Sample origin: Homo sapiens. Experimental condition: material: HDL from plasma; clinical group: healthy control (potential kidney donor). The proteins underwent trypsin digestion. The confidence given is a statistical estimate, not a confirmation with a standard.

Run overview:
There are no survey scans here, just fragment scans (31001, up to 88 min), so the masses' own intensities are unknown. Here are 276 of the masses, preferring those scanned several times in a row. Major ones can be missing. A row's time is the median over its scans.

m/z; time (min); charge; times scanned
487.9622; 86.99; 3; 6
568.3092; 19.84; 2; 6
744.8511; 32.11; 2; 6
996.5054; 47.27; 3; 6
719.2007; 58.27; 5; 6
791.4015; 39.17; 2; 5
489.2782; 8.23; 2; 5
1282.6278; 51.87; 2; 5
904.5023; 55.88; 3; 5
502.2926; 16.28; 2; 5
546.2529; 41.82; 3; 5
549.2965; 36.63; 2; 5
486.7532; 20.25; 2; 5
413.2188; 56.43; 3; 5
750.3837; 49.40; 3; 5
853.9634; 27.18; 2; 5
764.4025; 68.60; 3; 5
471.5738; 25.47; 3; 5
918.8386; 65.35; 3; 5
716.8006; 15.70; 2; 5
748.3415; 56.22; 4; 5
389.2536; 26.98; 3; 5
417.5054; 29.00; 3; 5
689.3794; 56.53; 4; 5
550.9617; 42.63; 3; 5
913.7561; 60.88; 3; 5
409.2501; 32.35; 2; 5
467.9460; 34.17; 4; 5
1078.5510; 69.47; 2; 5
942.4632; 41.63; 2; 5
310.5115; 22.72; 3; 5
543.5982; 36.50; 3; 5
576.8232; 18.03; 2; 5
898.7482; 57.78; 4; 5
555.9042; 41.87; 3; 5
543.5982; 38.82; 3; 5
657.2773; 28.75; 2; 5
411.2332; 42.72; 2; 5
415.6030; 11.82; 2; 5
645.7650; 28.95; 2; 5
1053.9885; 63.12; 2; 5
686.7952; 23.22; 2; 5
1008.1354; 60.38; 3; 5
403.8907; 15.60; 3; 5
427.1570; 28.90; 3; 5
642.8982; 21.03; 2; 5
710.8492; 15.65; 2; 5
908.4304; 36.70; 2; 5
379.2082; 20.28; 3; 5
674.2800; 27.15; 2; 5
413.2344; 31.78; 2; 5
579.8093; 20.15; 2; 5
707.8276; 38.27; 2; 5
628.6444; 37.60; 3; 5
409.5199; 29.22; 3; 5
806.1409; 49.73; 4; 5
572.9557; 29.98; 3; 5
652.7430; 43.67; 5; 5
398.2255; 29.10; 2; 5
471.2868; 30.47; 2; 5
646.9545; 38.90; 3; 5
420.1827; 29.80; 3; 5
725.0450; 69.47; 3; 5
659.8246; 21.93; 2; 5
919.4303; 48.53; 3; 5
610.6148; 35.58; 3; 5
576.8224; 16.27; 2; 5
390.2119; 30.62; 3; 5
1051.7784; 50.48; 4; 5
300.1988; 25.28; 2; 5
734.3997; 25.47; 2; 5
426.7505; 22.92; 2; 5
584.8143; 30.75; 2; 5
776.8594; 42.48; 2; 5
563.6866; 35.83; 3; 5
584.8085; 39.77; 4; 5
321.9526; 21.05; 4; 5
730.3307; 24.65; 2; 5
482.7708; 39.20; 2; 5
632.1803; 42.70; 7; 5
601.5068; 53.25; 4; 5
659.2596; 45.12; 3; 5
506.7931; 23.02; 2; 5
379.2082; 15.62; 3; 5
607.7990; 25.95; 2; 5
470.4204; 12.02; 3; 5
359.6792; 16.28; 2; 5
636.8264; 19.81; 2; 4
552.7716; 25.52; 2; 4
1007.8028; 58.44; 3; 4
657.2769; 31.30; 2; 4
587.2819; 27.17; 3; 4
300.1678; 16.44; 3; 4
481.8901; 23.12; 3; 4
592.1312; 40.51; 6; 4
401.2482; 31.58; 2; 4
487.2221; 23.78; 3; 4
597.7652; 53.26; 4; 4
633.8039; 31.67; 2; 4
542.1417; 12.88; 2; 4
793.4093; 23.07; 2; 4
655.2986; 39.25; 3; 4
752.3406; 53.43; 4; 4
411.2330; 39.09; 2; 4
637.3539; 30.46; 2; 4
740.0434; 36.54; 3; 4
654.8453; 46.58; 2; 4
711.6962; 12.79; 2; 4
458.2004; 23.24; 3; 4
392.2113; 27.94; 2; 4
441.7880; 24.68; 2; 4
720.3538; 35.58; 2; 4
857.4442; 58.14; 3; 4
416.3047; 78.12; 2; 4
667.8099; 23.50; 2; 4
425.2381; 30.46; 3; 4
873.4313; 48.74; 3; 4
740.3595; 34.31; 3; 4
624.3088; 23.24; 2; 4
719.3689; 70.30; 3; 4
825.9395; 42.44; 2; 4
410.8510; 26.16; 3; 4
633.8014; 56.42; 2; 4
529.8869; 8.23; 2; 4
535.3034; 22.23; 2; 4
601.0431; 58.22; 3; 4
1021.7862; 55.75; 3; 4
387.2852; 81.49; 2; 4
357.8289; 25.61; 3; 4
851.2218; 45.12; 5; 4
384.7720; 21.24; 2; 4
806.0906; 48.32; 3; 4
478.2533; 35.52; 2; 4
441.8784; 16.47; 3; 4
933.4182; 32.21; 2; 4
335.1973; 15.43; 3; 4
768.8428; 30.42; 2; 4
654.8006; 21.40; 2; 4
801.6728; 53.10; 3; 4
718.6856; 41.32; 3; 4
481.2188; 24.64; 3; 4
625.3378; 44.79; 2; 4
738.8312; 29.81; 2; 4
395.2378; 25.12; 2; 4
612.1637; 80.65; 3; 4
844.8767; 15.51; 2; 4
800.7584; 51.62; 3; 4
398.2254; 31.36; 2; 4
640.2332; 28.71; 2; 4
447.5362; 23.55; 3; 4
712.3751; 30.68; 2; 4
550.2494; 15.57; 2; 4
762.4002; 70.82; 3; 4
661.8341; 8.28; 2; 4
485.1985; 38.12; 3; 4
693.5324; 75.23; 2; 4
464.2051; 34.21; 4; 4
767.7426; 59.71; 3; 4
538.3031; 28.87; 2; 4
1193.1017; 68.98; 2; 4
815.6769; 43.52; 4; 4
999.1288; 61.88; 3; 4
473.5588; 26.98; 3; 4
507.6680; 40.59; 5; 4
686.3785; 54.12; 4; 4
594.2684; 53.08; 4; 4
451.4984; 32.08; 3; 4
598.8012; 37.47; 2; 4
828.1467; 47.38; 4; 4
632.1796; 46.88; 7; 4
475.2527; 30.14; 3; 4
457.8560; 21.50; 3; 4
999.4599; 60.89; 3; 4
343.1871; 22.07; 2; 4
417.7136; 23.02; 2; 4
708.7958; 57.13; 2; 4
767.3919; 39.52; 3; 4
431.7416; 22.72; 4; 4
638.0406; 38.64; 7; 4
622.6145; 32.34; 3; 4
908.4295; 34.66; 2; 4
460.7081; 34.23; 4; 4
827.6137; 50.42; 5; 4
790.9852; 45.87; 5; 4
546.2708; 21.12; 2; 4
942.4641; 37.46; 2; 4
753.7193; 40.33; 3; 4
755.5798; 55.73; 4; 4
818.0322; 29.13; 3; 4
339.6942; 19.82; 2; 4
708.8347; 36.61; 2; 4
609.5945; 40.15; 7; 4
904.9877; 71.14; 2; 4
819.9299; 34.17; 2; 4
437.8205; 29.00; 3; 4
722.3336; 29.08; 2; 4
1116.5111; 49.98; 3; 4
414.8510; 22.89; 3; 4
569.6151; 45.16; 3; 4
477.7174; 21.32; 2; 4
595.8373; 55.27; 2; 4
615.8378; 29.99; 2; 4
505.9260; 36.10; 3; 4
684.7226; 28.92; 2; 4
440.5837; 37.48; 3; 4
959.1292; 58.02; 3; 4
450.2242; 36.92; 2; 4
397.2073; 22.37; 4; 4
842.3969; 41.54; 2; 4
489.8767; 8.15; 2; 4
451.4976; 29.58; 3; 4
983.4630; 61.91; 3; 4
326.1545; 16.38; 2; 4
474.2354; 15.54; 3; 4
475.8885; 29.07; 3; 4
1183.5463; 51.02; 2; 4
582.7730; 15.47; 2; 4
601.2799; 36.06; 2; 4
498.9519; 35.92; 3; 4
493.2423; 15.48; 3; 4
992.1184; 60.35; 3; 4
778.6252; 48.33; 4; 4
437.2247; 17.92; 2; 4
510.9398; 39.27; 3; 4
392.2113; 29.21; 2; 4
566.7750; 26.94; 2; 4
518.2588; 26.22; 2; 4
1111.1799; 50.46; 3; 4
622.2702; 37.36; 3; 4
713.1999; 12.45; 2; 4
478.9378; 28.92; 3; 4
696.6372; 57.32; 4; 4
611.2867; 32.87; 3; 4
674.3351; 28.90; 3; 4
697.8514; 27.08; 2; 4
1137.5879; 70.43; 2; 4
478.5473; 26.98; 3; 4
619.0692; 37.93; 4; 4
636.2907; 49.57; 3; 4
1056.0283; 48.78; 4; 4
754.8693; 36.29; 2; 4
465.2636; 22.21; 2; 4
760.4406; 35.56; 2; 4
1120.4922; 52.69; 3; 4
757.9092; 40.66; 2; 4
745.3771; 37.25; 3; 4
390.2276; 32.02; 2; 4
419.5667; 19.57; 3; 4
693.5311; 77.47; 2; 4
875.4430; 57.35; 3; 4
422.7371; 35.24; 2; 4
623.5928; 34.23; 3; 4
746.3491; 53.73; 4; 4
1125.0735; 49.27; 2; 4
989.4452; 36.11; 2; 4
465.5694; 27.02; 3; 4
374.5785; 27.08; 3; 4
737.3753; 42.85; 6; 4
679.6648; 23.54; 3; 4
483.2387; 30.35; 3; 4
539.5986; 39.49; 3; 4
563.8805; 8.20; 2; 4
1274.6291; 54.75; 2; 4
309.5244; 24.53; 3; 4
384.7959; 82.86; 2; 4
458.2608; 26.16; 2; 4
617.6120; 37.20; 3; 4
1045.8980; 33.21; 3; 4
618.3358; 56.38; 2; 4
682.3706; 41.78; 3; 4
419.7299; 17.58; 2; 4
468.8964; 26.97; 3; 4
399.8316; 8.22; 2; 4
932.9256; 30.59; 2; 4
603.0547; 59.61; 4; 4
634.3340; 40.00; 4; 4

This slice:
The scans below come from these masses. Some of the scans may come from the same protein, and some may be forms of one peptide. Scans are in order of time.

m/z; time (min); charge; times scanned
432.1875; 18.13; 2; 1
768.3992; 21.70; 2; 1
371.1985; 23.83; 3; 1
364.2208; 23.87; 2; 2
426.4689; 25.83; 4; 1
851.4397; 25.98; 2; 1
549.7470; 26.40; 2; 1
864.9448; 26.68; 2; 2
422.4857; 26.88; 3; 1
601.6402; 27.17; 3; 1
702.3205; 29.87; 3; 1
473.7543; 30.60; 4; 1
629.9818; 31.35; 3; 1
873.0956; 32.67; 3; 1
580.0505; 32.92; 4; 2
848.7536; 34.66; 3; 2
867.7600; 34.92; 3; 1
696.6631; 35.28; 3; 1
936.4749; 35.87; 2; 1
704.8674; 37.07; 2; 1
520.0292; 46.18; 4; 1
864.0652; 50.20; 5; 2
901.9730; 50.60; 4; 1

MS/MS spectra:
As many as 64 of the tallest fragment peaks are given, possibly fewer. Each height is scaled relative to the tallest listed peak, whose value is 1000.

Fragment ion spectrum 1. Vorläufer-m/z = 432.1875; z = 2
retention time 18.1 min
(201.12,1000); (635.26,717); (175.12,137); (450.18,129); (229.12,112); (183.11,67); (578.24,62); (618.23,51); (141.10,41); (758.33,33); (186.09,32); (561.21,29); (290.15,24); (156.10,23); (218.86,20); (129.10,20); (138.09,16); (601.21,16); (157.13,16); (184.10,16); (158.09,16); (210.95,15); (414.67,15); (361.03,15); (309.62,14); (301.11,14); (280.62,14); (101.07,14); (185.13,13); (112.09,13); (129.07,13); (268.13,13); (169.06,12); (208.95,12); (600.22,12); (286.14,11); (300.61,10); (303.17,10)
Labelled peaks: 101.07 -> imm Q; 112.09 -> imm R-NH3; 158.09 -> y1-NH3; 175.12 -> y1; 186.09 -> internal GQ; 201.12 -> a2; 229.12 -> b2; 268.13 -> b3-H2O; 280.62 -> y4-H2O^2; 286.14 -> b3; 290.15 -> y2; 309.62 -> y5-NH3^2; 450.18 -> y3; 561.21 -> y4-NH3; 578.24 -> y4; 618.23 -> y5-NH3; 635.26 -> y5
Best match: DLGQC[Carbamidomethyl]DR, 99%
Source protein: Apolipoprotein B-100 (APOB, P04114)

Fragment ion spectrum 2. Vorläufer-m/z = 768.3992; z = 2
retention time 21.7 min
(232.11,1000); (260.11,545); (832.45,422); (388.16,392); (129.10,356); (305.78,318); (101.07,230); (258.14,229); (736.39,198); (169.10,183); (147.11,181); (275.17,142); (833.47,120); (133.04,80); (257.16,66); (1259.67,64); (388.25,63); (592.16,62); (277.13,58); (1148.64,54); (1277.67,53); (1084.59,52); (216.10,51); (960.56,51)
Labelled peaks: 101.07 -> imm Q; 129.10 -> y1-H2O; 133.04 -> a1; 147.11 -> y1; 216.10 -> internal QS; 232.11 -> a2; 257.16 -> y2-H2O; 258.14 -> y2-NH3; 260.11 -> b2; 275.17 -> y2; 388.16 -> b3; 388.25 -> y3; 832.45 -> y7; 960.56 -> y8; 1148.64 -> y10; 1259.67 -> y11-NH3
Best match: C[Carbamidomethyl]VQSTKPSLM[Oxidation]IQK, 99%
Source protein: Apolipoprotein B-100 (APOB, P04114)

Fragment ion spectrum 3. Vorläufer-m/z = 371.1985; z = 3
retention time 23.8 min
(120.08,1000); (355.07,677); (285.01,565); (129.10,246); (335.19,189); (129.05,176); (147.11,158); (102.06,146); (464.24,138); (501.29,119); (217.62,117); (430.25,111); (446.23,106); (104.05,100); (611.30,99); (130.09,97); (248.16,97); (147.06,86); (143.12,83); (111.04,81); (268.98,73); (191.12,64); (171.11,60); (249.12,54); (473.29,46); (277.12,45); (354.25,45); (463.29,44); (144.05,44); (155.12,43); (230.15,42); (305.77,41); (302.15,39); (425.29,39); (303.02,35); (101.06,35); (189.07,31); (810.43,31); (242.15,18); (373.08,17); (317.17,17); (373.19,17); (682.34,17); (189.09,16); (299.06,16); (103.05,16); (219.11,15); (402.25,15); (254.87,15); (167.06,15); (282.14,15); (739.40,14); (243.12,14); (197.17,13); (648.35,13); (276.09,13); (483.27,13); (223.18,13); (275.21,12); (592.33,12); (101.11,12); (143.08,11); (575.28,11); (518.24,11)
Labelled peaks: 101.11 -> a1; 102.06 -> imm E; 104.05 -> imm M; 120.08 -> imm F; 129.10 -> y1-H2O; 130.09 -> y1-NH3; 143.12 -> internal GL-CO; 147.11 -> y1; 171.11 -> internal GL; 189.07 -> internal MG; 189.09 -> internal ST; 191.12 -> internal AF-CO; 219.11 -> internal AF; 230.15 -> y2-H2O; 242.15 -> internal GLA; 243.12 -> b2-NH3; 248.16 -> y2; 249.12 -> internal FE-CO; 277.12 -> internal FE; 302.15 -> internal MGL; 317.17 -> b3; 335.19 -> y3; 373.19 -> internal MGLA; 402.25 -> a4; 430.25 -> b4; 446.23 -> y4-H2O; 464.24 -> y4; 473.29 -> a5; 483.27 -> b5-H2O; 501.29 -> b5; 611.30 -> y5; 648.35 -> b6; 682.34 -> y6
Best match: KMGLAFESTK, 99%
Source protein: Apolipoprotein B-100 (APOB, P04114)

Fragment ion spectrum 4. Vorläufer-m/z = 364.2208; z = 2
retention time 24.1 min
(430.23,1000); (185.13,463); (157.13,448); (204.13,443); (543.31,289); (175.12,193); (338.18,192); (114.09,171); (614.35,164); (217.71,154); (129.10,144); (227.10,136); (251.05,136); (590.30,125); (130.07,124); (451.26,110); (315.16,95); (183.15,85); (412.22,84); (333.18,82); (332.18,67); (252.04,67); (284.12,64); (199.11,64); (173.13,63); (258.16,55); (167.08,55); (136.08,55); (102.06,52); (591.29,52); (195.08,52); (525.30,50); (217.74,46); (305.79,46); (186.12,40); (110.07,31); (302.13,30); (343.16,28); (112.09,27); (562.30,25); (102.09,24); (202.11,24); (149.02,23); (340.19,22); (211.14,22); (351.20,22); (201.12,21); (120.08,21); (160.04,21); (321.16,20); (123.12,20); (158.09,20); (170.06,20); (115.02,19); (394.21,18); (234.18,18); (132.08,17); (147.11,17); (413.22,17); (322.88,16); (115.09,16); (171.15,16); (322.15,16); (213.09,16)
Labelled peaks: 102.06 -> imm E; 129.10 -> y1-H2O; 147.11 -> y1; 157.13 -> a2; 183.15 -> internal IP-CO; 185.13 -> b2; 186.12 -> y2-H2O; 199.11 -> internal PE-CO; 204.13 -> y2; 211.14 -> internal IP; 227.10 -> internal PE; 284.12 -> internal PEG; 315.16 -> y3-H2O; 333.18 -> y3; 340.19 -> internal IPE; 412.22 -> y4-H2O; 430.23 -> y4; 525.30 -> y5-H2O; 543.31 -> y5; 614.35 -> y6
Best match: LAIPEGK, 95%
Source protein: Apolipoprotein B-100 (APOB, P04114)

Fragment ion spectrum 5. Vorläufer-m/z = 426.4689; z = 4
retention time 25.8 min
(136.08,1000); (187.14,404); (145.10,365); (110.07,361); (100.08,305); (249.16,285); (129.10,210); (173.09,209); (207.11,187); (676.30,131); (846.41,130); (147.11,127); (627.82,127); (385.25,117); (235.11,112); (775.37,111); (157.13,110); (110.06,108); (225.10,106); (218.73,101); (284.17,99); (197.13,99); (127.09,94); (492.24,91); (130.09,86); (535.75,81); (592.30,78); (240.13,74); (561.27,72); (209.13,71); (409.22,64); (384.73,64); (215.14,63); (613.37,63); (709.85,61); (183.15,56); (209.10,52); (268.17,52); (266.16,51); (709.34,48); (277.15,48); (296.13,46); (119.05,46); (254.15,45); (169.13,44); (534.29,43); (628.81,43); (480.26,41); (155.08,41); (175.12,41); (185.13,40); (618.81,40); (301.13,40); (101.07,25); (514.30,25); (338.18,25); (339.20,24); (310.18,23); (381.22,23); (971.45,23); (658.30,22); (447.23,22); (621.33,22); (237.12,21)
Labelled peaks: 110.07 -> imm H; 129.10 -> y1-H2O; 130.09 -> y1-NH3; 136.08 -> imm Y; 145.10 -> a2; 147.11 -> y1; 155.08 -> b2-H2O; 157.13 -> internal AL-CO; 173.09 -> b2; 185.13 -> internal AL; 187.14 -> internal TL-CO; 197.13 -> internal TL-H2O; 207.11 -> internal YA-CO; 209.10 -> internal HA; 215.14 -> internal TL; 225.10 -> internal SH; 235.11 -> internal YA; 249.16 -> internal LY-CO; 266.16 -> y2-H2O; 268.17 -> b3-H2O; 277.15 -> internal LY; 284.17 -> y2; 296.13 -> internal SHA; 301.13 -> internal YH; 338.18 -> internal LSH; 409.22 -> internal ALSH; 447.23 -> y3; 492.24 -> y8^2; 535.75 -> y9^2; 561.27 -> y4; 592.30 -> y10^2; 618.81 -> y11-H2O^2; 627.82 -> y11^2; 628.81 -> b12^2; 676.30 -> y5; 709.34 -> y12^2; 709.85 -> y12^2 M+1; 775.37 -> y6; 846.41 -> y7
Best match: ATLYALSHAVN[Deamidated]NYHK, 95%
Source protein: Apolipoprotein B-100 (APOB, P04114)

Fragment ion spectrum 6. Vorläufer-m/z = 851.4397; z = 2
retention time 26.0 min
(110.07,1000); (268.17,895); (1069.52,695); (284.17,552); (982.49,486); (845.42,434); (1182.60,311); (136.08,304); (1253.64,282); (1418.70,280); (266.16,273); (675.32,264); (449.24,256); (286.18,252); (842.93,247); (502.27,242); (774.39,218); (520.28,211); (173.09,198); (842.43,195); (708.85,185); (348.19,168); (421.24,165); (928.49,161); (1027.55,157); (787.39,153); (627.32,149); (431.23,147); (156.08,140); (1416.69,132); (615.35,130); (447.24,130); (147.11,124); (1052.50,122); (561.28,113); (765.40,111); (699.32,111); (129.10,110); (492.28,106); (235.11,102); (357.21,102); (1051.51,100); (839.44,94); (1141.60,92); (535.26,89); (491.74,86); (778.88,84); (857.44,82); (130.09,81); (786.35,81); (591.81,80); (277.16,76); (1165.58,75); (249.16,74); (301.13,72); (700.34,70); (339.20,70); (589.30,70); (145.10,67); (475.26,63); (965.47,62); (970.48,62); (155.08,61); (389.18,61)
Relative to scan 5, the neutral mass is about 0.98 Da lighter. The peaks in common include scan 5's b2, y1, y2, y3 and y4. Shifted by that mass, divided by the ion's charge: scan 5's y5 to 675.32, y6 to 774.39, y7 to 845.42, y8^2 to 491.74, y9^2 to 535.26.
Labelled peaks: 110.07 -> imm H; 129.10 -> y1-H2O; 130.09 -> y1-NH3; 136.08 -> imm Y; 145.10 -> a2; 147.11 -> y1; 155.08 -> b2-H2O; 173.09 -> b2; 235.11 -> internal YA; 249.16 -> internal LY-CO; 266.16 -> y2-H2O; 268.17 -> b3-H2O; 277.16 -> internal LY; 284.17 -> y2; 286.18 -> b3; 301.13 -> internal YH; 348.19 -> internal LYA; 421.24 -> a4; 431.23 -> b4-H2O; 447.24 -> y3; 449.24 -> b4; 491.74 -> y8^2; 492.28 -> a5; 502.27 -> b5-H2O; 520.28 -> b5; 535.26 -> y9^2; 561.28 -> y4; 591.81 -> y10^2; 615.35 -> b6-H2O; 627.32 -> y11^2; 675.32 -> y5; 700.34 -> y12-NH3^2; 708.85 -> y12^2; 765.40 -> y13^2; 774.39 -> y6; 839.44 -> b8-H2O; 842.43 -> parent-H2O^2; 842.93 -> parent-NH3^2; 845.42 -> y7; 857.44 -> b8; 928.49 -> b9; 982.49 -> y8; 1027.55 -> b10; 1051.51 -> y9-H2O; 1052.50 -> y9-NH3; 1069.52 -> y9; 1141.60 -> b11; 1165.58 -> y10-NH3; 1182.60 -> y10; 1253.64 -> y11; 1416.69 -> y12; 1418.70 -> b13
Best match: ATLYALSHAVNNYHK, 99%
Source protein: Apolipoprotein B-100 (APOB, P04114)

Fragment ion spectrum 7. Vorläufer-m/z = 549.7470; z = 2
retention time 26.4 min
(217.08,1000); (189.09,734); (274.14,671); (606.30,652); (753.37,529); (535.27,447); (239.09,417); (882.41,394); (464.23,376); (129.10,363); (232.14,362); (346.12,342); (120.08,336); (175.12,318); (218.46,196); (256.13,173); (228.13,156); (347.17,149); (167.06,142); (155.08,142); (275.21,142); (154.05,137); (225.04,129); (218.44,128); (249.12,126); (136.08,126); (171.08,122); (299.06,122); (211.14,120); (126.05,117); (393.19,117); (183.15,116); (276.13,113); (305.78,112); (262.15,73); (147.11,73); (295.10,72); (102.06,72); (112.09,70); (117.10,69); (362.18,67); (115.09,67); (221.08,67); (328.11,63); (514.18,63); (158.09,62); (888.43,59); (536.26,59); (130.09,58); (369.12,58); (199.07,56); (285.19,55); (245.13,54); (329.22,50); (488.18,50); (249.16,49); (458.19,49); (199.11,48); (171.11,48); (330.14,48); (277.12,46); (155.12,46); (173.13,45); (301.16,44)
Labelled peaks: 102.06 -> imm E; 112.09 -> imm R-NH3; 120.08 -> imm F; 158.09 -> y1-NH3; 175.12 -> y1; 189.09 -> a2; 199.07 -> b2-H2O; 217.08 -> b2; 245.13 -> y2-NH3; 249.12 -> internal EF-CO; 262.15 -> y2; 277.12 -> internal EF; 328.11 -> b3-H2O; 346.12 -> b3; 393.19 -> y3; 464.23 -> y4; 535.27 -> y5; 606.30 -> y6; 753.37 -> y7; 882.41 -> y8
Best match: SEEFAAAMSR, 99%
Source protein: Apolipoprotein B-100 (APOB, P04114)

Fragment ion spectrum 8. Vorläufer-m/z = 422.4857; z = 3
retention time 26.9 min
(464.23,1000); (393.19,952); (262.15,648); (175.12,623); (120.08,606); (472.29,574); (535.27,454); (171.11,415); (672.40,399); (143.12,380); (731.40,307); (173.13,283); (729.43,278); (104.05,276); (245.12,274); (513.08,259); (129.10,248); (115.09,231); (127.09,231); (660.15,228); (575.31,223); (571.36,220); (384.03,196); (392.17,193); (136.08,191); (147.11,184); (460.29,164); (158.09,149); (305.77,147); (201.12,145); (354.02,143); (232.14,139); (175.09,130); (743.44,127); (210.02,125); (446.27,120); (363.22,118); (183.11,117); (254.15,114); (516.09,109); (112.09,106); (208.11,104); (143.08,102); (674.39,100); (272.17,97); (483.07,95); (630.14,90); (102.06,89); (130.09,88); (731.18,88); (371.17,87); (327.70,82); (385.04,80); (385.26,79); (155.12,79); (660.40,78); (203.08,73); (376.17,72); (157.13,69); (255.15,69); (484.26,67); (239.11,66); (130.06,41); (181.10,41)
Compared with scan 7, the neutral mass is about 166.96 Da heavier. Shared peaks include scan 7's y1, y2, y3, y4 and y5. Moved by the same mass: that scan's b2 to 384.03 (b3 here), b3 to 513.08 (b4 here).
Labelled peaks: 102.06 -> imm E; 104.05 -> imm M; 112.09 -> imm R-NH3; 115.09 -> internal AA-CO; 120.08 -> imm F; 143.08 -> internal AA; 158.09 -> y1-NH3; 175.09 -> internal AM-CO; 175.12 -> y1; 203.08 -> internal AM; 245.12 -> y2-NH3; 262.15 -> y2; 376.17 -> y3-NH3; 384.03 -> b3; 393.19 -> y3; 464.23 -> y4; 513.08 -> b4; 535.27 -> y5; 660.15 -> b5
Best match: NSEEFAAAMSR plus an iron(III) ion in place of three protons (+52.911 Da), site not determined, 90%
Source protein: Apolipoprotein B-100 (APOB, P04114)

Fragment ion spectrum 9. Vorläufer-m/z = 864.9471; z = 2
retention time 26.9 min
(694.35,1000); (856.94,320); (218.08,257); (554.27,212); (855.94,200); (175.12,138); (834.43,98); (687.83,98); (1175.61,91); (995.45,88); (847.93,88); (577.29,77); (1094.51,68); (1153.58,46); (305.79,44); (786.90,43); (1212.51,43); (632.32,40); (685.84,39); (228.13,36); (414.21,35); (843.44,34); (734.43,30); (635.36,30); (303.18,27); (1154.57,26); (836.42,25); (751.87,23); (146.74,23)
Labelled peaks: 175.12 -> y1; 554.27 -> y4; 635.36 -> b5; 685.84 -> y11-NH3^2; 694.35 -> y11^2; 734.43 -> b6; 751.87 -> y12^2; 855.94 -> parent-H2O^2; 995.45 -> y8; 1094.51 -> y9; 1175.61 -> b10
Best match: LLDHRVPQTDMTFR, 90%
Source protein: Apolipoprotein B-100 (APOB, P04114)

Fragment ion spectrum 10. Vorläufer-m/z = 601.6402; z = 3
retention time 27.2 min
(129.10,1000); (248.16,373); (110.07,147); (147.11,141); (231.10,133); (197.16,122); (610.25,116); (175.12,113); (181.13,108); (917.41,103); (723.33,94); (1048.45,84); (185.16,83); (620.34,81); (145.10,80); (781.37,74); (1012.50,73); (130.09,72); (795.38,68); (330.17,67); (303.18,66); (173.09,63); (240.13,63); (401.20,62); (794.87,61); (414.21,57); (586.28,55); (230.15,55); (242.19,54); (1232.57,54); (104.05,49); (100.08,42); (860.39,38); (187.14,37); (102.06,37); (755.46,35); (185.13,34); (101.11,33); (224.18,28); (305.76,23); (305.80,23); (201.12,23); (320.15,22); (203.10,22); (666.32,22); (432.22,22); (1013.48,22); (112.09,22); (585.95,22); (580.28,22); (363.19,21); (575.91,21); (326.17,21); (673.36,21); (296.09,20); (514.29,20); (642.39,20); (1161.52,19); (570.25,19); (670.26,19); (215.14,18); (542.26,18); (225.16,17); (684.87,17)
Labelled peaks: 101.11 -> a1; 102.06 -> imm E; 104.05 -> imm M; 110.07 -> imm H; 129.10 -> y1-H2O; 130.09 -> y1-NH3; 147.11 -> y1; 173.09 -> y3-H2O^2; 224.18 -> b2-H2O; 225.16 -> b2-NH3; 230.15 -> y2-H2O; 242.19 -> b2; 248.16 -> y2; 330.17 -> internal TEV; 363.19 -> y3; 401.20 -> internal TEVA; 610.25 -> y5; 642.39 -> b6; 666.32 -> y12^2; 723.33 -> y6; 755.46 -> b7; 781.37 -> y14^2; 860.39 -> y7; 917.41 -> y8; 1048.45 -> y9; 1232.57 -> y11
Best match: KITEVALMGHLSC[Carbamidomethyl]DTK, 99%
Source protein: Apolipoprotein B-100 (APOB, P04114)

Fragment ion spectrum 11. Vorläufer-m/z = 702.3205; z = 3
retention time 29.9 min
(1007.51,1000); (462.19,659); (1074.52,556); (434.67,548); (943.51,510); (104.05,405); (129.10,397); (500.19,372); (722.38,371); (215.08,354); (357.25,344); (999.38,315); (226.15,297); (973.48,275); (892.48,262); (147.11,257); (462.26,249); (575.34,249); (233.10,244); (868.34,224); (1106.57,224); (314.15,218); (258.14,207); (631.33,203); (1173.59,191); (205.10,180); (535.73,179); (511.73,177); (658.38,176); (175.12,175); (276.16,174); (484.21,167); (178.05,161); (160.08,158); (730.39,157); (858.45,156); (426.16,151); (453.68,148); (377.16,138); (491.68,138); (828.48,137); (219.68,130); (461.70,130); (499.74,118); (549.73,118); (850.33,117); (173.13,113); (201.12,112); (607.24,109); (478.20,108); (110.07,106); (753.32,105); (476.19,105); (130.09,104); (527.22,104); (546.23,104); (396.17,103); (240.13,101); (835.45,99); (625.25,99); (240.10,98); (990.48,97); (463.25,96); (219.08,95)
Labelled peaks: 104.05 -> imm M; 110.07 -> imm H; 129.10 -> y1-H2O; 130.09 -> y1-NH3; 147.11 -> y1; 173.13 -> internal LS-CO; 201.12 -> internal LS; 240.10 -> b4-NH3^2; 258.14 -> y2-H2O; 276.16 -> y2; 377.16 -> b6^2; 426.16 -> b7-NH3^2; 434.67 -> b7^2; 462.26 -> y4; 478.20 -> b4-H2O; 491.68 -> b8-NH3^2; 500.19 -> b8^2; 549.73 -> b9^2; 575.34 -> y5; 607.24 -> b10^2; 625.25 -> b5; 658.38 -> y6-CH4SO; 722.38 -> y6; 753.32 -> b6; 828.48 -> y8-CH4SO; 835.45 -> y7; 850.33 -> b7-H2O; 868.34 -> b7; 892.48 -> y8; 943.51 -> y9-CH4SO; 990.48 -> y9-NH3; 999.38 -> b8; 1007.51 -> y9; 1106.57 -> y10
Best match: DDKHEQDMVN[Deamidated]GIM[Oxidation]LSVEK, 99%
Source protein: Apolipoprotein B-100 (APOB, P04114)

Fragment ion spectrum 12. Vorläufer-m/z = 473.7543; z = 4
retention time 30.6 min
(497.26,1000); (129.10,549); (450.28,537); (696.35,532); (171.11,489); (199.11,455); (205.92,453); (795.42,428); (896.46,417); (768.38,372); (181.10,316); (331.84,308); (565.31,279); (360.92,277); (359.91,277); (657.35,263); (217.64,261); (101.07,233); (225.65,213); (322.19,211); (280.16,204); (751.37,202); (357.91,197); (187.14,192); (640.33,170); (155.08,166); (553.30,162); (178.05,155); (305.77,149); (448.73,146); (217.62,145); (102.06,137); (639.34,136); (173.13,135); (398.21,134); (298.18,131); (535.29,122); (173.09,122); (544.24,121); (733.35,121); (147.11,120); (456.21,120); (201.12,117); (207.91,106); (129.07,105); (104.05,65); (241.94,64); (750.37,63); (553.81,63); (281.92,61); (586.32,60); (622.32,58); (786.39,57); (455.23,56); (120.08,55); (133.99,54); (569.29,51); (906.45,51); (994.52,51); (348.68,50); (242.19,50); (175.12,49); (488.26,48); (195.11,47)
Labelled peaks: 101.07 -> imm Q; 102.06 -> a1; 104.05 -> imm M; 120.08 -> imm F; 129.10 -> y1-H2O; 147.11 -> y1; 171.11 -> internal PT-CO; 173.09 -> a2; 173.13 -> internal TV-CO; 181.10 -> internal PT-H2O; 199.11 -> internal PT; 201.12 -> internal TV; 225.65 -> y3^2; 242.19 -> internal LK; 280.16 -> internal PTV-H2O; 298.18 -> internal PTV; 331.84 -> y8^3; 348.68 -> y5^2; 398.21 -> y6^2; 448.73 -> y7^2; 450.28 -> y3; 488.26 -> y8-H2O^2; 497.26 -> y8^2; 544.24 -> internal PTVMD; 553.30 -> b5-H2O; 553.81 -> y9^2; 565.31 -> y4; 640.33 -> b6-H2O; 696.35 -> y5; 768.38 -> b7-H2O; 786.39 -> b7; 795.42 -> y6; 896.46 -> y7
Best match: EALKESQLPTVMDFRK, 99%
Source protein: Apolipoprotein B-100 (APOB, P04114)

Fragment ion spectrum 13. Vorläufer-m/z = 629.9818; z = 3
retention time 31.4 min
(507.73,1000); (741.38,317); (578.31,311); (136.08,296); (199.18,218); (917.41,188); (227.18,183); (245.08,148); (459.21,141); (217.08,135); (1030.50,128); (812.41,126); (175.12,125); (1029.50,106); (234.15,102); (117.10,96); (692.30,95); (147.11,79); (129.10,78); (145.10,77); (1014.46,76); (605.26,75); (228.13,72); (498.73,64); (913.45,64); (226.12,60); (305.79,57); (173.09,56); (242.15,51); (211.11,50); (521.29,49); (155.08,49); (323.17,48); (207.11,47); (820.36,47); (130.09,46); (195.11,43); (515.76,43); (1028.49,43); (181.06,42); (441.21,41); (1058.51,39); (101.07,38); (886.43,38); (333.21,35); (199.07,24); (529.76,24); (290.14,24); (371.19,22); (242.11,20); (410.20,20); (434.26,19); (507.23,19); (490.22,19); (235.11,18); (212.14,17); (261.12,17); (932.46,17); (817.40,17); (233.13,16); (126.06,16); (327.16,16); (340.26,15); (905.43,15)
Labelled peaks: 101.07 -> imm Q; 129.10 -> y1-H2O; 130.09 -> y1-NH3; 136.08 -> imm Y; 147.11 -> y1; 199.18 -> a2; 227.18 -> b2; 234.15 -> y2; 333.21 -> y3; 340.26 -> b3; 371.19 -> y7^2; 434.26 -> y4; 521.29 -> y5; 578.31 -> y6; 741.38 -> y7; 812.41 -> y8; 886.43 -> b8-H2O; 1058.51 -> b10-H2O
Best match: LLLQM[Oxidation]DSSATAYGSTVSK, 99%
Source protein: Apolipoprotein B-100 (APOB, P04114)

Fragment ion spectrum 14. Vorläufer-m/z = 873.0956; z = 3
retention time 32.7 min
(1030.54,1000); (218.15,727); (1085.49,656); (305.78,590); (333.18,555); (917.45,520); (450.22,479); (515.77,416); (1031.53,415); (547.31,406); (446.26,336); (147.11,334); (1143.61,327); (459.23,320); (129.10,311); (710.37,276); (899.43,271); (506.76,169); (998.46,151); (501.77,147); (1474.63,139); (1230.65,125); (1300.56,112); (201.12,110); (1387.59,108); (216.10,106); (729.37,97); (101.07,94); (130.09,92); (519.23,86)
Labelled peaks: 101.07 -> imm Q; 129.10 -> y1-H2O; 130.09 -> y1-NH3; 147.11 -> y1; 201.12 -> y2-NH3; 216.10 -> internal SQ; 218.15 -> y2; 333.18 -> y3; 446.26 -> y4; 450.22 -> b8-H2O^2; 459.23 -> b8^2; 506.76 -> b9-H2O^2; 515.77 -> b9^2; 519.23 -> b4; 547.31 -> y5; 710.37 -> y6; 729.37 -> b6; 899.43 -> b8-H2O; 917.45 -> b8; 998.46 -> y8; 1030.54 -> b9; 1085.49 -> y9; 1143.61 -> b10; 1230.65 -> b11; 1300.56 -> y11; 1387.59 -> y12; 1474.63 -> y13
Best match: [Carbamidomethyl]-GM[Oxidation]TRPLSTLISSSQSC[Carbamidomethyl]QYTLDAK, 70%; alternatively something unlisted, 30%
Source protein: Apolipoprotein B-100 (APOB, P04114), if the peptide is right

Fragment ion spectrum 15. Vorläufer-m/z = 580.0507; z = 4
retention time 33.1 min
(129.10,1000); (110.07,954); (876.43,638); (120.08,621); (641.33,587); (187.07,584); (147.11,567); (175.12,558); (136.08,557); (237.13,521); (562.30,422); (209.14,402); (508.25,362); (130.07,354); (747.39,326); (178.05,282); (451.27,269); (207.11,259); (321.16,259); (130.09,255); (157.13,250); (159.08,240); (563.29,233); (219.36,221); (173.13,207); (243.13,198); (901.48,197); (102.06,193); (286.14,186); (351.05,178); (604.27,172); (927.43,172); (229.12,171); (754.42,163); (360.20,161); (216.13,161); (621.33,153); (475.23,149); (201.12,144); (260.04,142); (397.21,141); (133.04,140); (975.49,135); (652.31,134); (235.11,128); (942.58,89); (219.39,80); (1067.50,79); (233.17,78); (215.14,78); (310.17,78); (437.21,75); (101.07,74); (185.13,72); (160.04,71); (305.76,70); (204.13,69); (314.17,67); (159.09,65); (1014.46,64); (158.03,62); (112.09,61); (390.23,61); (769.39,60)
Labelled peaks: 101.07 -> imm Q; 102.06 -> imm E; 110.07 -> imm H; 120.08 -> imm F; 129.10 -> y1-H2O; 130.09 -> y1-NH3; 133.04 -> imm C(cam); 136.08 -> imm Y; 147.11 -> y1; 209.14 -> a2; 237.13 -> b2; 310.17 -> y2; 397.21 -> y3; 437.21 -> b4; 508.25 -> b5; 621.33 -> b6; 641.33 -> y5; 652.31 -> b11^2; 754.42 -> y6; 901.48 -> y7
Best match: HVAEAIC[Carbamidomethyl]KEQHLFLPFSYK, 99%
Source protein: Apolipoprotein B-100 (APOB, P04114)

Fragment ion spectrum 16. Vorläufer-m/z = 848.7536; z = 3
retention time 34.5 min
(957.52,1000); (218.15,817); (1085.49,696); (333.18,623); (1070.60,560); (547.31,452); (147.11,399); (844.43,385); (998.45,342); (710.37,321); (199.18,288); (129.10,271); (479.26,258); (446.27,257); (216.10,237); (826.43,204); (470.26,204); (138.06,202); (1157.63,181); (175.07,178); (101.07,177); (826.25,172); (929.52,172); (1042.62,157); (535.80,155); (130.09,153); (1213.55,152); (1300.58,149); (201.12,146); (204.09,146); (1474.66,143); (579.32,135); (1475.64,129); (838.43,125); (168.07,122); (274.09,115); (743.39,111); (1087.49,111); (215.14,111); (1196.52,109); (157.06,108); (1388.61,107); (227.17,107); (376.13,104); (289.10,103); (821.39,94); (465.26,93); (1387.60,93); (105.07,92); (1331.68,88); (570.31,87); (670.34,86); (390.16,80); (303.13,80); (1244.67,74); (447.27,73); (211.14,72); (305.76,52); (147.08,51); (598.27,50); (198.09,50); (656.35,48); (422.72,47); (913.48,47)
Labelled peaks: 101.07 -> imm Q; 129.10 -> y1-H2O; 130.09 -> y1-NH3; 147.08 -> internal SS-CO; 147.11 -> y1; 157.06 -> internal SS-H2O; 175.07 -> internal SS; 198.09 -> internal SQ-H2O; 199.18 -> internal LI-CO; 201.12 -> y2-NH3; 211.14 -> internal PL; 215.14 -> internal TL; 216.10 -> internal SQ; 218.15 -> y2; 227.17 -> internal LI; 289.10 -> internal C[Carbamidomethyl]Q; 303.13 -> internal SSQ; 333.18 -> y3; 376.13 -> internal QSC[Carbamidomethyl]; 422.72 -> b8^2; 470.26 -> b9-H2O^2; 479.26 -> b9^2; 535.80 -> b10^2; 547.31 -> y5; 579.32 -> b11^2; 598.27 -> y10-H2O^2; 656.35 -> b6; 710.37 -> y6; 743.39 -> b7; 838.43 -> y7; 844.43 -> b8; 929.52 -> a9; 957.52 -> b9; 998.45 -> y8; 1070.60 -> b10; 1085.49 -> y9; 1157.63 -> b11; 1196.52 -> y10-NH3; 1213.55 -> y10; 1244.67 -> b12; 1300.58 -> y11; 1331.68 -> b13; 1387.60 -> y12; 1388.61 -> y12 M+1; 1474.66 -> y13
Best match: GMTRPLSTLISSSQSC[Carbamidomethyl]QYTLDAK, 99%
Source protein: Apolipoprotein B-100 (APOB, P04114)

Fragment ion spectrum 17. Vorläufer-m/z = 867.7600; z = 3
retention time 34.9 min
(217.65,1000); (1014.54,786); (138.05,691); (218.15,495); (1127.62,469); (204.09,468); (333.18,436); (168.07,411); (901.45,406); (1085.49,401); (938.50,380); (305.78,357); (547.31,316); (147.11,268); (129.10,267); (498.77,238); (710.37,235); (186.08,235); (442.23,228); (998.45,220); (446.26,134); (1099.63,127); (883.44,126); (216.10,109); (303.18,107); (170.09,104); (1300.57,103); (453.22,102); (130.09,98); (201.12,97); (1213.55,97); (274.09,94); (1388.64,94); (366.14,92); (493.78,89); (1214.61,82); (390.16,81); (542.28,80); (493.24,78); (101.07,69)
Against scan 16, this peptide measures about 57.02 Da heavier. Shared peaks include that scan's y1, y2, y3, y5, y6, y9 and y10. Moved by the same mass: that scan's b8 to 901.45, b9 to 1014.54, b10 to 1127.62.
Labelled peaks: 101.07 -> imm Q; 129.10 -> y1-H2O; 130.09 -> y1-NH3; 147.11 -> y1; 201.12 -> y2-NH3; 216.10 -> internal SQ; 218.15 -> y2; 333.18 -> y3; 390.16 -> internal SSSQ; 442.23 -> b8-H2O^2; 446.26 -> y4; 498.77 -> b9-H2O^2; 547.31 -> y5; 710.37 -> y6; 883.44 -> b8-H2O; 901.45 -> b8; 1014.54 -> b9; 1085.49 -> y9; 1099.63 -> a10; 1127.62 -> b10; 1213.55 -> y10
Best match: [Carbamidomethyl]-GMTRPLSTLISSSQSC[Carbamidomethyl]QYTLDAK, 55%; alternatively something unlisted, 45%
Source protein: Apolipoprotein B-100 (APOB, P04114), if the peptide is right

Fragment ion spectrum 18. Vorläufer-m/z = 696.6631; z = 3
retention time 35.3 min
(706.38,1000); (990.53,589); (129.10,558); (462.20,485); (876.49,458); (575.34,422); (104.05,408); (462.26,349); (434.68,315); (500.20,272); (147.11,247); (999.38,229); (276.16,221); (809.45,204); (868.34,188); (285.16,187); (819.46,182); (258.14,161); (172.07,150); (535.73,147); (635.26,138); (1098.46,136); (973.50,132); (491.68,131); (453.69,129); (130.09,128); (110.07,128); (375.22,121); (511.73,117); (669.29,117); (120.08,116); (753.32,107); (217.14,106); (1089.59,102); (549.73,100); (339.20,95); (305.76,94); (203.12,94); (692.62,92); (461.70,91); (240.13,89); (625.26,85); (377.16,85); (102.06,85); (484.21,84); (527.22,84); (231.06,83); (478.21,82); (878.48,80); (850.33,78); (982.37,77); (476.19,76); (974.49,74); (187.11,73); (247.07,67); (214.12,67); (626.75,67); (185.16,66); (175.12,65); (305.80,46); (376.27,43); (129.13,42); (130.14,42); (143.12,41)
Against scan 11, this peptide measures about 16.97 Da lighter. Shared peaks include that scan's b7^2, b8, b8^2, b9^2, y1, y2, y4 and y5. Moved by the same mass: that scan's y9 to 990.53, y10 to 1089.59.
Labelled peaks: 102.06 -> imm E; 104.05 -> imm M; 110.07 -> imm H; 129.10 -> y1-H2O; 130.09 -> y1-NH3; 147.11 -> y1; 172.07 -> internal NG; 187.11 -> internal SV; 214.12 -> internal VN; 231.06 -> b2; 247.07 -> internal DM; 258.14 -> y2-H2O; 276.16 -> y2; 285.16 -> internal NGI; 375.22 -> y3; 377.16 -> b6^2; 434.68 -> b7^2; 462.26 -> y4; 478.21 -> b4-H2O; 491.68 -> b8-NH3^2; 500.20 -> b8^2; 549.73 -> b9^2; 575.34 -> y5; 625.26 -> b5; 626.75 -> b11-NH3^2; 635.26 -> b11^2; 706.38 -> y6; 753.32 -> b6; 819.46 -> y7; 850.33 -> b7-H2O; 868.34 -> b7; 876.49 -> y8; 973.50 -> y9-NH3; 990.53 -> y9; 999.38 -> b8; 1089.59 -> y10; 1098.46 -> b9
Best match: DDKHEQDMVNGIMLSVEK, 99%
Source protein: Apolipoprotein B-100 (APOB, P04114)

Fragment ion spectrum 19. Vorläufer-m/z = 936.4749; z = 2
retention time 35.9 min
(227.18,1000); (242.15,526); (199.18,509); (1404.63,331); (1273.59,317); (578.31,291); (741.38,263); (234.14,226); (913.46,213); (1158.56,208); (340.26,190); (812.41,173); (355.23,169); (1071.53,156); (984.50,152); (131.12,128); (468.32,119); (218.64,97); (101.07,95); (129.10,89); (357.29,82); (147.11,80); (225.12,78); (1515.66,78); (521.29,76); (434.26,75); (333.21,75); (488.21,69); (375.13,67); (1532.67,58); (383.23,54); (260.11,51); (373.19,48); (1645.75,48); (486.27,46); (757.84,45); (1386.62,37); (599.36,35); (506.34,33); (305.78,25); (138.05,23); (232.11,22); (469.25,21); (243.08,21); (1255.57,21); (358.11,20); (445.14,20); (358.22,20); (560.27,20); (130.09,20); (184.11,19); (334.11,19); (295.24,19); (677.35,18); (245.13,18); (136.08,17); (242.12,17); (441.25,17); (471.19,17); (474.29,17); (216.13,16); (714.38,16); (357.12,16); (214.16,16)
Relative to scan 13, the neutral mass is about 15.99 Da lighter. The peaks in common include that scan's y1, y2, y3, y4, y5, y6, y7 and y8.
Labelled peaks: 101.07 -> imm Q; 129.10 -> y1-H2O; 130.09 -> y1-NH3; 136.08 -> imm Y; 147.11 -> y1; 199.18 -> a2; 214.16 -> internal LQ-CO; 216.13 -> y2-H2O; 227.18 -> b2; 232.11 -> internal QM-CO; 234.14 -> y2; 242.15 -> internal LQ; 260.11 -> internal QM; 333.21 -> y3; 334.11 -> internal MDS; 340.26 -> b3; 355.23 -> internal LLQ; 373.19 -> internal LQM; 375.13 -> internal QMD; 434.26 -> y4; 468.32 -> b4; 486.27 -> internal LLQM; 488.21 -> internal LQMD; 521.29 -> y5; 578.31 -> y6; 599.36 -> b5; 714.38 -> b6; 741.38 -> y7; 757.84 -> y15-H2O^2; 812.41 -> y8; 913.46 -> y9; 984.50 -> y10; 1071.53 -> y11; 1158.56 -> y12; 1255.57 -> y13-H2O; 1273.59 -> y13; 1386.62 -> y14-H2O; 1404.63 -> y14; 1515.66 -> y15-NH3; 1532.67 -> y15
Best match: LLLQMDSSATAYGSTVSK, 99%
Source protein: Apolipoprotein B-100 (APOB, P04114)

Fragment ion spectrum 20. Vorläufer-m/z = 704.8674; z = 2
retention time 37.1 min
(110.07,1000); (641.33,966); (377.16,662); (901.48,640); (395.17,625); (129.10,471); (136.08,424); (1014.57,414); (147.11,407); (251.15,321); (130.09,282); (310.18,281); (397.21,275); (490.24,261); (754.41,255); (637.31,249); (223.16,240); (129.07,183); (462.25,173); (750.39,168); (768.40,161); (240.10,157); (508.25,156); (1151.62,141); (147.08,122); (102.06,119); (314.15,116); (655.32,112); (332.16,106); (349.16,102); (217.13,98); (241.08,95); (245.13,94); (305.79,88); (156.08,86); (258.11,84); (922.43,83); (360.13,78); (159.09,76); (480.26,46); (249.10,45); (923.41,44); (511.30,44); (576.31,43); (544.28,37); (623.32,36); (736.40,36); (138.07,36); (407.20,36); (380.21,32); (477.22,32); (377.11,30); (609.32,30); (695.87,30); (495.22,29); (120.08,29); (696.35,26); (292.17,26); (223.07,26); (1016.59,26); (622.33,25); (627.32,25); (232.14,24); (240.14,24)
Compared with scan 15, this peptide measures about 908.45 Da lighter. Shared peaks include scan 15's y1, y2, y3, y5, y6 and y7.
Labelled peaks: 102.06 -> a1; 110.07 -> imm H; 120.08 -> imm F; 129.10 -> y1-H2O; 130.09 -> y1-NH3; 136.08 -> imm Y; 147.11 -> y1; 217.13 -> internal PF-CO; 223.16 -> internal HL-CO; 240.10 -> b2-H2O; 241.08 -> b2-NH3; 245.13 -> internal PF; 251.15 -> internal HL; 258.11 -> b2; 292.17 -> y2-H2O; 310.18 -> y2; 314.15 -> internal PFS-H2O; 332.16 -> internal PFS; 377.16 -> b3-H2O; 395.17 -> b3; 397.21 -> y3; 480.26 -> a4; 490.24 -> b4-H2O; 495.22 -> internal PFSY; 508.25 -> b4; 511.30 -> internal HLFL; 544.28 -> y4; 623.32 -> y5-H2O; 627.32 -> a5; 637.31 -> b5-H2O; 641.33 -> y5; 655.32 -> b5; 695.87 -> parent-H2O^2; 696.35 -> parent-NH3^2; 736.40 -> y6-H2O; 750.39 -> b6-H2O; 754.41 -> y6; 768.40 -> b6; 901.48 -> y7; 1014.57 -> y8; 1151.62 -> y9
Best match: EQHLFLPFSYK, 99%
Source protein: Apolipoprotein B-100 (APOB, P04114)

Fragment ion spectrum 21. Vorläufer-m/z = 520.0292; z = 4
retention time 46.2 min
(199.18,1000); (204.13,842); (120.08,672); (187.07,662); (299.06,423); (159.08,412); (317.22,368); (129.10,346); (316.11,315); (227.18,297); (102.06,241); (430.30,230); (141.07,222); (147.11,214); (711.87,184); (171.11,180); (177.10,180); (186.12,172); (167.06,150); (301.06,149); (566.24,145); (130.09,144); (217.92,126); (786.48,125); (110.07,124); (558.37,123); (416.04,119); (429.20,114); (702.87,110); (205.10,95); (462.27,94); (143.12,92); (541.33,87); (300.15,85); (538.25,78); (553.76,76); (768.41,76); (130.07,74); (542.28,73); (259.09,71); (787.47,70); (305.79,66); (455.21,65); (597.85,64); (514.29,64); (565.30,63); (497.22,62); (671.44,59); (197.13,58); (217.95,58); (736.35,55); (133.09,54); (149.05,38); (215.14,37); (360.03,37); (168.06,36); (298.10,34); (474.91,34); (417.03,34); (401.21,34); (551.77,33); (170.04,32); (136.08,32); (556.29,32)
Labelled peaks: -
Best match: unknown

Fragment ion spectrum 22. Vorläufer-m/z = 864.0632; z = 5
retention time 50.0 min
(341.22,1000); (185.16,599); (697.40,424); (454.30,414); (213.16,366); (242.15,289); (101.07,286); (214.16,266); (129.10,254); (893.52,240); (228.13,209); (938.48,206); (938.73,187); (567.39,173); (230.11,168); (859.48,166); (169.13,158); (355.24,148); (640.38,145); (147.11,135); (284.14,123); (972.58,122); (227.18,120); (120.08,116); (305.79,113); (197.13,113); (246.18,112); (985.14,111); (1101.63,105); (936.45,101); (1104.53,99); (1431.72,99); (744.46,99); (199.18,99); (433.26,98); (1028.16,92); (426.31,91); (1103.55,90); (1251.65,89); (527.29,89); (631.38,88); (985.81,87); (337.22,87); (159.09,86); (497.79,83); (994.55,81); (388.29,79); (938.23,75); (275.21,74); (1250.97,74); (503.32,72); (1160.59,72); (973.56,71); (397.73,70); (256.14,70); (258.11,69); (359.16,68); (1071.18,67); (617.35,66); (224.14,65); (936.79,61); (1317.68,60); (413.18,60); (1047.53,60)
Labelled peaks: 101.07 -> imm Q; 120.08 -> imm F; 129.10 -> y1-H2O; 147.11 -> y1; 159.09 -> imm W; 185.16 -> a2; 213.16 -> b2; 275.21 -> y2; 341.22 -> b3; 355.24 -> internal QIL; 388.29 -> y3; 413.18 -> internal PWE; 426.31 -> a4; 454.30 -> b4; 503.32 -> y4; 567.39 -> b5; 631.38 -> y5; 744.46 -> y6; 859.48 -> y7; 972.58 -> y8; 1101.63 -> y9; 1317.68 -> y11; 1431.72 -> y12
Best match: IVQILPWEQNEQVKNFVASHIANILNSEELDIQDLKK, 90%
Source protein: Apolipoprotein B-100 (APOB, P04114)

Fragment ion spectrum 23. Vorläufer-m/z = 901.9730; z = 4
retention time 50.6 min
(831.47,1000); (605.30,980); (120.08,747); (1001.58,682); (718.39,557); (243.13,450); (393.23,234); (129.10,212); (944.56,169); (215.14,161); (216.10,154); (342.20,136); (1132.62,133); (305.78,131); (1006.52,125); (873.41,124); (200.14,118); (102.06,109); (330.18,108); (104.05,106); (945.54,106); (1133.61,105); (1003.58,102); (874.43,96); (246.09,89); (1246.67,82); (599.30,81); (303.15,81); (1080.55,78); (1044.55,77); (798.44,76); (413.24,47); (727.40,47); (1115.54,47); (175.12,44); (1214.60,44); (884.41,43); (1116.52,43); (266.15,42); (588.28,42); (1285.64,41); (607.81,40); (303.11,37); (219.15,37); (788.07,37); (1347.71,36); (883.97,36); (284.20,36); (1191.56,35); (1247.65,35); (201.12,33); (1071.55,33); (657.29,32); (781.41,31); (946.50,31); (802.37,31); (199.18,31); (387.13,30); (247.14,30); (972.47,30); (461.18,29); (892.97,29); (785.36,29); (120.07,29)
Labelled peaks: 102.06 -> imm E; 104.05 -> imm M; 120.08 -> imm F; 175.12 -> y1; 200.14 -> internal AK; 201.12 -> internal VT; 215.14 -> a2; 216.10 -> internal TN; 219.15 -> internal FV-CO; 243.13 -> b2; 246.09 -> internal NM; 247.14 -> internal FV; 284.20 -> internal LVA; 303.11 -> internal NMG; 303.15 -> y5^2; 342.20 -> b3; 393.23 -> y3; 413.24 -> b4; 461.18 -> internal ANM[Oxidation]Q; 588.28 -> y5-NH3; 599.30 -> internal PSVSVE; 605.30 -> y5; 657.29 -> b6-NH3; 718.39 -> y6; 785.36 -> b7-NH3; 802.37 -> b7; 831.47 -> y7; 873.41 -> b8; 883.97 -> b17-NH3^2; 944.56 -> y8; 946.50 -> y17-NH3^2; 1001.58 -> y9; 1006.52 -> b19^2; 1071.55 -> b20-NH3^2; 1115.54 -> b10; 1132.62 -> y10; 1214.60 -> b11; 1246.67 -> y11; 1285.64 -> b12; 1347.71 -> y12
Best match: LEVANM[Oxidation]QAELVAKPSVSVEFVTNMGIIIPDFAR, 99%
Source protein: Apolipoprotein B-100 (APOB, P04114)

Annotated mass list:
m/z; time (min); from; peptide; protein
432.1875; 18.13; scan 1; DLGQC[Carbamidomethyl]DR; APOB
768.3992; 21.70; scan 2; C[Carbamidomethyl]VQSTKPSLM[Oxidation]IQK; APOB
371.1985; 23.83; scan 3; KMGLAFESTK; APOB
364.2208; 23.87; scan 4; LAIPEGK; APOB
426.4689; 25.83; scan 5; ATLYALSHAVN[Deamidated]NYHK; APOB
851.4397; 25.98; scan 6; ATLYALSHAVNNYHK; APOB
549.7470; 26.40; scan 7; SEEFAAAMSR; APOB
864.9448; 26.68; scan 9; LLDHRVPQTDMTFR; APOB
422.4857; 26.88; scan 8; NSEEFAAAMSR plus an iron(III) ion in place of three protons (+52.911 Da), site not determined; APOB
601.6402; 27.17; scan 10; KITEVALMGHLSC[Carbamidomethyl]DTK; APOB
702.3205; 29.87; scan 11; DDKHEQDMVN[Deamidated]GIM[Oxidation]LSVEK; APOB
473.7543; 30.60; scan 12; EALKESQLPTVMDFRK; APOB
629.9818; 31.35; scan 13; LLLQM[Oxidation]DSSATAYGSTVSK; APOB
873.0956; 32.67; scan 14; [Carbamidomethyl]-GM[Oxidation]TRPLSTLISSSQSC[Carbamidomethyl]QYTLDAK (uncertain); APOB, if the peptide is right
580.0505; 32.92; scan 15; HVAEAIC[Carbamidomethyl]KEQHLFLPFSYK; APOB
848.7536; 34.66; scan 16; GMTRPLSTLISSSQSC[Carbamidomethyl]QYTLDAK; APOB
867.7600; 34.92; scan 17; [Carbamidomethyl]-GMTRPLSTLISSSQSC[Carbamidomethyl]QYTLDAK (uncertain); APOB, if the peptide is right
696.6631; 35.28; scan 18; DDKHEQDMVNGIMLSVEK; APOB
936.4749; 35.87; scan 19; LLLQMDSSATAYGSTVSK; APOB
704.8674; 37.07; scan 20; EQHLFLPFSYK; APOB
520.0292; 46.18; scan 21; unassigned; -
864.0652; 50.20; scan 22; IVQILPWEQNEQVKNFVASHIANILNSEELDIQDLKK; APOB
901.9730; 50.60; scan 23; LEVANM[Oxidation]QAELVAKPSVSVEFVTNMGIIIPDFAR; APOB

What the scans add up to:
- Scans 1, 2, 3, 4, 5, 6, 7, 8, 9, 10, 11, 12, 13, 15, 16, 18, 19, 20, 22 and 23: 17 peptides of Apolipoprotein B-100 (APOB, P04114). These scans cover residues 118-128, 133-139, 208-214, 230-252, 255-273, 305-314, 440-454, 513-525, 577-613, 617-632, 743-760, 864-896, 1100-1115, 1146-1163 and 1211-1224 of its 4563 residues. Scans 14 and 17 may belong here too.